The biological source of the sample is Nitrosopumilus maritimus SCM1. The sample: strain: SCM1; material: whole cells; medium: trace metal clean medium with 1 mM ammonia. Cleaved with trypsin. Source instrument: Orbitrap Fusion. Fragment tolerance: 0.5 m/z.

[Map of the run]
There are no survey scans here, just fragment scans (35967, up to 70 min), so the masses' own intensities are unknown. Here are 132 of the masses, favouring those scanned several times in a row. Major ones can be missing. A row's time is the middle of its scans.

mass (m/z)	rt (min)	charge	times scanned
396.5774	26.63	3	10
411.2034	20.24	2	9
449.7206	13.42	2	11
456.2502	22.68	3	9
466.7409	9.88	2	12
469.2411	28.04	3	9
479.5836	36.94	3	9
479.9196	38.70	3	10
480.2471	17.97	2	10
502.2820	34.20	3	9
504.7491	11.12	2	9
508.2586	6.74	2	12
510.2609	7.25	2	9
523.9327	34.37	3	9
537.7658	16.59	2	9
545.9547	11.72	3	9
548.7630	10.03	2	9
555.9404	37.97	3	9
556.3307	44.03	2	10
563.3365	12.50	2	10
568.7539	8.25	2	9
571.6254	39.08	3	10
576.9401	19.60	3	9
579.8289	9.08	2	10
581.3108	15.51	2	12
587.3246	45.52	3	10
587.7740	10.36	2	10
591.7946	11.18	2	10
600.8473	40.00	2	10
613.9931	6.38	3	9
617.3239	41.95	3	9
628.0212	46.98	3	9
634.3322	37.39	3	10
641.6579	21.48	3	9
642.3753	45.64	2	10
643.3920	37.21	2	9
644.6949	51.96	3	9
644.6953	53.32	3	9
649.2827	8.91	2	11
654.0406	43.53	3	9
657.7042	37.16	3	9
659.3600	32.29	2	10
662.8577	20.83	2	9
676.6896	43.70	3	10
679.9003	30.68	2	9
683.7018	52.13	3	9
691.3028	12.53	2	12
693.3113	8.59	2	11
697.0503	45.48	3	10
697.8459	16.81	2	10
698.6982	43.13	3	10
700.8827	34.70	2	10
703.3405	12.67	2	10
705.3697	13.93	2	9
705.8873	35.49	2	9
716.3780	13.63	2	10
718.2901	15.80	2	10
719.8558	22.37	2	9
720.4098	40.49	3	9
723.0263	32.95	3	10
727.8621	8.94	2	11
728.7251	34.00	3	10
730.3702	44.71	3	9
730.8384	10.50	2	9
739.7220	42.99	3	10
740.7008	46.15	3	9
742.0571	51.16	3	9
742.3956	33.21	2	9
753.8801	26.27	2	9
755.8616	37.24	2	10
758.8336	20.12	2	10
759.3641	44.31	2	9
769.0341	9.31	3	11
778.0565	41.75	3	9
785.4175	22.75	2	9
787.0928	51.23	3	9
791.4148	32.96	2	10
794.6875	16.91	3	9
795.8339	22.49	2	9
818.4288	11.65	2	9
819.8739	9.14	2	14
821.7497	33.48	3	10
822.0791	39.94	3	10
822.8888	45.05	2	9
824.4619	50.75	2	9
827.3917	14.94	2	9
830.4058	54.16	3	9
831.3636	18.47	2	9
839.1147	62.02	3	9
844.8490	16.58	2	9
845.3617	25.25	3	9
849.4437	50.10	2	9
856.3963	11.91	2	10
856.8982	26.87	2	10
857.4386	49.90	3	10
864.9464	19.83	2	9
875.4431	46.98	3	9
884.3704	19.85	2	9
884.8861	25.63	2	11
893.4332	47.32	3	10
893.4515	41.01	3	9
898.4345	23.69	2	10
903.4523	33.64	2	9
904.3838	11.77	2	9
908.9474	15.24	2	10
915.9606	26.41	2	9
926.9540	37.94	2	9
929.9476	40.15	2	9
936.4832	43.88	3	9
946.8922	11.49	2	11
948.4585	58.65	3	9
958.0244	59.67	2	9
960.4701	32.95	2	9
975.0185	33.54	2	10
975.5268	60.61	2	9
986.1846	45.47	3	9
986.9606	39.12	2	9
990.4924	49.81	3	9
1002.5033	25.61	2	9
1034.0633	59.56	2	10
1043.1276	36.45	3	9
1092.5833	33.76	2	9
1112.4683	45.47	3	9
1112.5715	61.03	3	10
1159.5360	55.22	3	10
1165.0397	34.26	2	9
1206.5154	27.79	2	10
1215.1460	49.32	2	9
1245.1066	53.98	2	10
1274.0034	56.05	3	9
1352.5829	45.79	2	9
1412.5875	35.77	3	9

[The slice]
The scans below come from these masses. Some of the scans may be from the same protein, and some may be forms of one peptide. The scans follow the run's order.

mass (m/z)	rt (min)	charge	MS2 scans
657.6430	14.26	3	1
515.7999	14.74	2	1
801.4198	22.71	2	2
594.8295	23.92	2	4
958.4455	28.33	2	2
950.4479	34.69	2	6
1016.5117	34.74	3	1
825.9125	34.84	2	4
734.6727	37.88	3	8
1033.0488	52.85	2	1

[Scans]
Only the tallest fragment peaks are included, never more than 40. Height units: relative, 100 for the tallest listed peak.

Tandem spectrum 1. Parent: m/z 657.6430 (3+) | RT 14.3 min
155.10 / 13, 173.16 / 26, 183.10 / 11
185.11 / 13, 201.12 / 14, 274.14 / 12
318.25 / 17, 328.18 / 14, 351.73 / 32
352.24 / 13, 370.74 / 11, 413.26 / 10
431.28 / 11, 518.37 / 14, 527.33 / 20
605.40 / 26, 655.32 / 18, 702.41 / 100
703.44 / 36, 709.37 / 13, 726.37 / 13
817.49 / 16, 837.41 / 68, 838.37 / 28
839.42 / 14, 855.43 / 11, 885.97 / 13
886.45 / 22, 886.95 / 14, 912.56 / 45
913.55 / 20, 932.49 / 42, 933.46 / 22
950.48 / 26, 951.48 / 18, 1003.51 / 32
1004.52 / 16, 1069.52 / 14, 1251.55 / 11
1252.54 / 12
Proposed peptide: EAPYHEQIADDPSSLGNK (99%)
Source protein: Uncharacterized protein (Nmar_1158, A9A5P9)
Identified fragments:
y3+: 318.25
y4+: 431.28
y5+: 518.37
y6+: 605.40
y7+: 702.41
y7++: 351.73
y8+: 817.49
y9+: 932.49
y10+: 1003.51
y15++: 837.41
y16++: 885.97
b2+: 201.12
b7+: 855.43
y4-H2O+: 413.26
b2-H2O+: 183.10
b6-H2O+: 709.37
b8-H2O+: 950.48
b11-H2O+: 1251.55
b11-NH3+: 1252.54
a2+: 173.16
y17-H2O++ or b17++: 912.56
y7+ iso1: 703.44
y9+ iso1: 933.46
y10+ iso1: 1004.52

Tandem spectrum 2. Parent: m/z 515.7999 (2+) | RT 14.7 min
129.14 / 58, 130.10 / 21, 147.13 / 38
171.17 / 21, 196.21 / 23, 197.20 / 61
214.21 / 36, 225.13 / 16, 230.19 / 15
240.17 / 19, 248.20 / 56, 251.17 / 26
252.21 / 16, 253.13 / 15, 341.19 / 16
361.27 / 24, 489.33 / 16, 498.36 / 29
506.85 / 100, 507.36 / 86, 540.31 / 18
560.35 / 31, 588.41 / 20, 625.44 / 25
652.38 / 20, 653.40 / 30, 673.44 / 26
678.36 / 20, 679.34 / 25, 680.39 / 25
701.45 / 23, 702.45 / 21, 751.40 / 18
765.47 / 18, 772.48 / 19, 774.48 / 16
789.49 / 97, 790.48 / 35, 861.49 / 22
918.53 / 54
Proposed peptide: QLSNNLLTK (99%)
Source protein: Uncharacterized protein (Nmar_1158, A9A5P9)
Identified fragments:
y1+: 147.13
y2+: 248.20
y3+: 361.27
y5+: 588.41
y6+: 702.45
y7+: 789.49
y1-H2O+: 129.14
y2-H2O+: 230.19
y7-NH3+: 772.48
b2-NH3+: 225.13
b5-NH3+: 540.31
b6-H2O+: 652.38
b6-NH3+: 653.40
b7-H2O+: 765.47
a2+: 214.21
parent-H2O++: 506.85
y7+ iso1: 790.48

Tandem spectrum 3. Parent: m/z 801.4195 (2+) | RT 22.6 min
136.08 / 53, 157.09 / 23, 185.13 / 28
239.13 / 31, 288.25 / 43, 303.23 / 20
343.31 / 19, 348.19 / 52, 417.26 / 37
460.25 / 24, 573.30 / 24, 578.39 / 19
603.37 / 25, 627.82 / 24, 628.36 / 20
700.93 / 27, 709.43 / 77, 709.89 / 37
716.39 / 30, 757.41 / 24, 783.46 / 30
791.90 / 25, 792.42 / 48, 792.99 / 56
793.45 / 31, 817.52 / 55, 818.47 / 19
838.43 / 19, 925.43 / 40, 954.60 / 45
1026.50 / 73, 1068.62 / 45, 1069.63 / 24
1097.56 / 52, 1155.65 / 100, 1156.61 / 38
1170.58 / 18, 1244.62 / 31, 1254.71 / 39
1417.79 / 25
Proposed peptide: AIYVSNHTLADEIR (99%)
Source protein: Uncharacterized protein (Nmar_1158, A9A5P9)
Identified fragments:
y2+: 288.25
y3+: 417.26
y5+: 603.37
y6+: 716.39
y7+: 817.52
y8+: 954.60
y9+: 1068.62
y10+: 1155.65
y10++: 578.39
y11+: 1254.71
y11++: 627.82
y12+: 1417.79
y12++: 709.43
b2+: 185.13
b3+: 348.19
y1-H2O+ or a2+: 157.09
parent-H2O++: 792.42
imm Y: 136.08
y7+ iso1: 818.47
y9+ iso1: 1069.63
y10+ iso1: 1156.61

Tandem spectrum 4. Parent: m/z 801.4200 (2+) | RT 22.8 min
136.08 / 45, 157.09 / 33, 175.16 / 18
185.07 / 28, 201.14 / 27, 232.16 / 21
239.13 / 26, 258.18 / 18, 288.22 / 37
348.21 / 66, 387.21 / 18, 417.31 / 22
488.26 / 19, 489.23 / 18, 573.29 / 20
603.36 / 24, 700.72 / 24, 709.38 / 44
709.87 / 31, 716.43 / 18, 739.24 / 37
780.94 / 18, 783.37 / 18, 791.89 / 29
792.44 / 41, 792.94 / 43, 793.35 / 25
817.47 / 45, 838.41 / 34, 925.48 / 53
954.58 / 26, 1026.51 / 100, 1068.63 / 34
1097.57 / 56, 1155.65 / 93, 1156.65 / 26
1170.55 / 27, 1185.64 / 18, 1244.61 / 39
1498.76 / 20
Same precursor as scan 3 and at about the same time. Recurring here: that scan's y3+, y5+, y6+, y7+, y8+, y9+, y10+ and y12++.
Proposed peptide: AIYVSNHTLADEIR (99%)
Source protein: Uncharacterized protein (Nmar_1158, A9A5P9)
Identified fragments:
y1+: 175.16
y2+: 288.22
y3+: 417.31
y5+: 603.36
y6+: 716.43
y7+: 817.47
y8+: 954.58
y9+: 1068.63
y10+: 1155.65
y12++: 709.38
b2+: 185.07
b3+: 348.21
b11+: 1185.64
a2+ or y1-H2O+: 157.09
parent-H2O++: 792.44
imm Y: 136.08
y10+ iso1: 1156.65

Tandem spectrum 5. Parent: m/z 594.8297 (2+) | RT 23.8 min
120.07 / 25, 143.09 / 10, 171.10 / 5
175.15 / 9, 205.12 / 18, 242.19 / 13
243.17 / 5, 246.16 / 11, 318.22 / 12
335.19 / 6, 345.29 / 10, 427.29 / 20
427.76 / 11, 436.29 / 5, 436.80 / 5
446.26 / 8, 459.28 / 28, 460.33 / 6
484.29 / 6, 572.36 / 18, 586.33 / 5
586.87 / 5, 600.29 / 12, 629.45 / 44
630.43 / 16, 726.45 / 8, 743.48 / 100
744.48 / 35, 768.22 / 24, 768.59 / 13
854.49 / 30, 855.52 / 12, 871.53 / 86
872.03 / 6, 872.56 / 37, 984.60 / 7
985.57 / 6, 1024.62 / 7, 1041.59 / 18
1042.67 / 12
Proposed peptide: FGIQNGLNVAR (99%)
Source protein: Luciferase family protein (Nmar_1109, A9A4M7)
Identified fragments:
y1+: 175.15
y2+: 246.16
y3+: 345.29
y4+: 459.28
y5+: 572.36
y6+: 629.45
y7+: 743.48
y8+: 871.53
y8++: 436.29
y9+: 984.60
y10+: 1041.59
b2+: 205.12
b3+: 318.22
b4+: 446.26
y7-NH3+: 726.45
y8-NH3+: 854.49
y10-NH3+: 1024.62
b6-NH3+: 600.29
y4+ iso1: 460.33
y6+ iso1: 630.43
y7+ iso1: 744.48
y8-NH3+ iso1: 855.52
y10+ iso1: 1042.67

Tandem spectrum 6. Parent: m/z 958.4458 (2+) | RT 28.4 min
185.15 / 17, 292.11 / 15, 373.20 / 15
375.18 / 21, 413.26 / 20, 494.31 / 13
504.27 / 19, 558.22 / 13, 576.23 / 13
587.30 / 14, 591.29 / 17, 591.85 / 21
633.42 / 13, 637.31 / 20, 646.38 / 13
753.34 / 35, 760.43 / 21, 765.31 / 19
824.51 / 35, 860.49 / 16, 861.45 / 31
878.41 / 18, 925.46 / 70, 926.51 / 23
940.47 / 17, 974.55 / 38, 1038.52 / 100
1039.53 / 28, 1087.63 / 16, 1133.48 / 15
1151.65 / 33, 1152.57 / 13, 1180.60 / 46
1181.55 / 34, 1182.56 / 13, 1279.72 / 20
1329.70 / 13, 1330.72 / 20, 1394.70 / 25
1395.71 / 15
Proposed peptide: AGYTEDQILTAC[Carbamidomethyl]M[Oxidation]LADK (99%)
Source protein: Luciferase family protein (Nmar_1109, A9A4M7)
Identified fragments:
y6+: 753.34
y7+: 824.51
y8+: 925.46
y9+: 1038.52
y10+: 1151.65
y11+: 1279.72
y12+: 1394.70
b3+: 292.11
b6+: 637.31
b7+: 765.31
b8+: 878.41
b4-H2O+: 375.18
b5-H2O+: 504.27
b8-H2O+: 860.49
b8-NH3+: 861.45
b9-NH3+: 974.55
a5+: 494.31
y10++ or y5-NH3+: 576.23
y8+ iso1: 926.51
y9+ iso1: 1039.53
y10+ iso1: 1152.57
y12+ iso1: 1395.71

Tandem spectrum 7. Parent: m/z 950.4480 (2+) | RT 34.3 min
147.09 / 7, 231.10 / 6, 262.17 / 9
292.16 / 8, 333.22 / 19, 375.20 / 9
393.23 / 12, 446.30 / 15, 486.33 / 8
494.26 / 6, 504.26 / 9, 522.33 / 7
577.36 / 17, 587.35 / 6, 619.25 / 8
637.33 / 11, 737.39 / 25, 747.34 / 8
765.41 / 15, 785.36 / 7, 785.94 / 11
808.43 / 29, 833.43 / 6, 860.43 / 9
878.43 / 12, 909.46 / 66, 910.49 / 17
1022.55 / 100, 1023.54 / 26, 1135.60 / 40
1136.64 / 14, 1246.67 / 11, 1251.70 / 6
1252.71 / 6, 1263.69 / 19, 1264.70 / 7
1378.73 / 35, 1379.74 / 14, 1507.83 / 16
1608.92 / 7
Relative to scan 6, the neutral mass is about 16.00 Da lighter. Recurring here: scan 6's b3+, b6+, b7+ and b8+. Moved by the same mass: that scan's y6+ to 737.39, y7+ to 808.43, y8+ to 909.46, y9+ to 1022.55, y10+ to 1135.60.
Proposed peptide: AGYTEDQILTAC[Carbamidomethyl]MLADK (99%)
Source protein: Luciferase family protein (Nmar_1109, A9A4M7)
Identified fragments:
y1+: 147.09
y2+: 262.17
y3+: 333.22
y4+: 446.30
y5+: 577.36
y6+: 737.39
y7+: 808.43
y8+: 909.46
y9+: 1022.55
y10+: 1135.60
y11+: 1263.69
y12+: 1378.73
y13+: 1507.83
y14+: 1608.92
b3+: 292.16
b4+: 393.23
b5+: 522.33
b6+: 637.33
b7+: 765.41
b8+: 878.43
y11-NH3+: 1246.67
b4-H2O+: 375.20
b5-H2O+: 504.26
b6-H2O+: 619.25
b7-H2O+: 747.34
b8-H2O+: 860.43
a5+: 494.26
y8+ iso1: 910.49
y9+ iso1: 1023.54
y10+ iso1: 1136.64
y11+ iso1: 1264.70
y12+ iso1: 1379.74

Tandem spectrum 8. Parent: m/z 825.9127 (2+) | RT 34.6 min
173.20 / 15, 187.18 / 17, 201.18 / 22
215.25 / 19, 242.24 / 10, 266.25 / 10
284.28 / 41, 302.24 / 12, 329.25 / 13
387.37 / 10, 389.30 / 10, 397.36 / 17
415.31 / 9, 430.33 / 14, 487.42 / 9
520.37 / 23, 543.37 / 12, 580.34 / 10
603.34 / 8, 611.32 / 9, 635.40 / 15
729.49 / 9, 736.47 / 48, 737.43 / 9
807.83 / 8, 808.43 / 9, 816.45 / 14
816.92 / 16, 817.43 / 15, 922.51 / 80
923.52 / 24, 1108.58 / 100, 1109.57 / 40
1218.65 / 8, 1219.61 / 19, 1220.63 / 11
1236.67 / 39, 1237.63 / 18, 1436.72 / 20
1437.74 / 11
Proposed peptide: ITSLQWWTDSNATK (99%)
Source protein: Uncharacterized protein (Nmar_1158, A9A5P9)
Identified fragments:
y5+: 520.37
y6+: 635.40
y7+: 736.47
y8+: 922.51
y9+: 1108.58
y10+: 1236.67
y12+: 1436.72
b2+: 215.25
b3+: 302.24
b4+: 415.31
b5+: 543.37
b6+: 729.49
b10+: 1218.65
y10-NH3+: 1219.61
b3-H2O+: 284.28
b4-H2O+: 397.36
a2+: 187.18
a4+: 387.37
parent-H2O++: 816.92
y7+ iso1: 737.43
y8+ iso1: 923.52
y9+ iso1: 1109.57
y10-NH3+ iso1: 1220.63
y10+ iso1: 1237.63
y12+ iso1: 1437.74

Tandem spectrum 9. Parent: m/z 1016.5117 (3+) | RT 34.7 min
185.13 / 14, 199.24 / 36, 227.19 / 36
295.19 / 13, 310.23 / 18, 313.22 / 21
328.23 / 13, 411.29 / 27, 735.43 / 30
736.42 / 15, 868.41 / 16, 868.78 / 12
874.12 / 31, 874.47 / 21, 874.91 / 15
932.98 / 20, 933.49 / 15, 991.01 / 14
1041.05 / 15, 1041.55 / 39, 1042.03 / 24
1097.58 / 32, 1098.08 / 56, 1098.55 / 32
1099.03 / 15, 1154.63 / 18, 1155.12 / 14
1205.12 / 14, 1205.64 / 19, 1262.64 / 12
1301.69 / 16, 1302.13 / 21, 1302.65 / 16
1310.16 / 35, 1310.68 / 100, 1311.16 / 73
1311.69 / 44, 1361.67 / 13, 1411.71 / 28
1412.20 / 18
Proposed peptide: ILTTPNTIITDGNAANGPTHFYPNTEFK (90%)
Source protein: Uncharacterized protein (Nmar_1158, A9A5P9)
Identified fragments:
y6+: 735.43
y17++: 932.98
y19++: 1041.05
y20++: 1097.58
y24++: 1310.16
b2+: 227.19
b3+: 328.23
b23++: 1205.64
b24++: 1262.64
b3-H2O+: 310.23
b4-H2O+: 411.29
a2+: 199.24
b18-H2O++ or y24+++: 874.12
y6+ iso1: 736.42

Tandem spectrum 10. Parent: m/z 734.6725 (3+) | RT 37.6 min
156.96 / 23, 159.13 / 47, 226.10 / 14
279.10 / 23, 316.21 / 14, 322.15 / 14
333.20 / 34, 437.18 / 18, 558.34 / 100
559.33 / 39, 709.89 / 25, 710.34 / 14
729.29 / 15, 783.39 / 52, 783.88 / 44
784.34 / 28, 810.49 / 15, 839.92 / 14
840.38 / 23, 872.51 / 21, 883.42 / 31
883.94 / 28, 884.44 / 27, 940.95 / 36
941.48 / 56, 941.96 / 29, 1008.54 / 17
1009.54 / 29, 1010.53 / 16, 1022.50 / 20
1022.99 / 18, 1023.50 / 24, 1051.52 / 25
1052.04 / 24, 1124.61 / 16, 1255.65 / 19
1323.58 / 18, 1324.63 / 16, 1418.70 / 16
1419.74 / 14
Proposed peptide: TGYDSIFYMDHTNVPQWK (99%)
Source protein: Luciferase family protein (Nmar_1109, A9A4M7)
Identified fragments:
y2+: 333.20
y4+: 558.34
y7+: 872.51
y8+: 1009.54
y9+: 1124.61
y10+: 1255.65
y11+: 1418.70
y11++: 709.89
y12++: 783.39
y13++: 840.38
y14++: 883.42
y15++: 940.95
y16++: 1022.50
b3+: 322.15
b4+: 437.18
y2-NH3+: 316.21
y4+ iso1: 559.33
y8+ iso1: 1010.53
y11+ iso1: 1419.74

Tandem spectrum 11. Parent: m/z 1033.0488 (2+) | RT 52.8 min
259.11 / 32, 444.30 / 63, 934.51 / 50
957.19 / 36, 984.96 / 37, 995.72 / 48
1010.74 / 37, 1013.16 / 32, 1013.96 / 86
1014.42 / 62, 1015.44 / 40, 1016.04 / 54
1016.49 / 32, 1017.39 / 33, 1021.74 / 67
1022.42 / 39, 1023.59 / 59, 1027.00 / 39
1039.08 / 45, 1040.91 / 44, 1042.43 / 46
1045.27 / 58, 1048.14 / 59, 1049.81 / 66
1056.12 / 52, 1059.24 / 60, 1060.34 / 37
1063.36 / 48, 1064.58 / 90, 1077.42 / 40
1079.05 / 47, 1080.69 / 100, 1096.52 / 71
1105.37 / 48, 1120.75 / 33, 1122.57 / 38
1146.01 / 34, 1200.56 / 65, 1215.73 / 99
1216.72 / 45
Proposed peptide: YLSQMNIPVWIYLPAEK (60%)
Source protein: Uncharacterized protein (Nmar_1158, A9A5P9), if the peptide is right
Identified fragments:
y4+: 444.30
y10+: 1215.73
y10+ iso1: 1216.72

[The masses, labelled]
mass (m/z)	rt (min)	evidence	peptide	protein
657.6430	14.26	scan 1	EAPYHEQIADDPSSLGNK	Uncharacterized protein (A9A5P9)
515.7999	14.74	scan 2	QLSNNLLTK	Uncharacterized protein (A9A5P9)
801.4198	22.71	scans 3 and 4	AIYVSNHTLADEIR	Uncharacterized protein (A9A5P9)
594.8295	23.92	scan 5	FGIQNGLNVAR	Luciferase family protein (A9A4M7)
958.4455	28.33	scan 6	AGYTEDQILTAC[Carbamidomethyl]M[Oxidation]LADK	Luciferase family protein (A9A4M7)
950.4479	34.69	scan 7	AGYTEDQILTAC[Carbamidomethyl]MLADK	Luciferase family protein (A9A4M7)
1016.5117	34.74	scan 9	ILTTPNTIITDGNAANGPTHFYPNTEFK	Uncharacterized protein (A9A5P9)
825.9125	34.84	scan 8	ITSLQWWTDSNATK	Uncharacterized protein (A9A5P9)
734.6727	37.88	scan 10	TGYDSIFYMDHTNVPQWK	Luciferase family protein (A9A4M7)
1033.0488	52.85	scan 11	YLSQMNIPVWIYLPAEK (uncertain)	Uncharacterized protein (A9A5P9), if the peptide is right

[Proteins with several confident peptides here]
- Scans 1, 2, 3, 4, 8 and 9: 5 peptides of Uncharacterized protein (Nmar_1158, A9A5P9). These scans cover residues 103-130, 139-152, 172-185, 278-295 and 378-386 of its 392 residues. Scan 11 may belong here too.
- Scans 5, 6, 7 and 10: 3 peptides of Luciferase family protein (Nmar_1109, A9A4M7). These scans cover residues 10-55 of its 368 residues.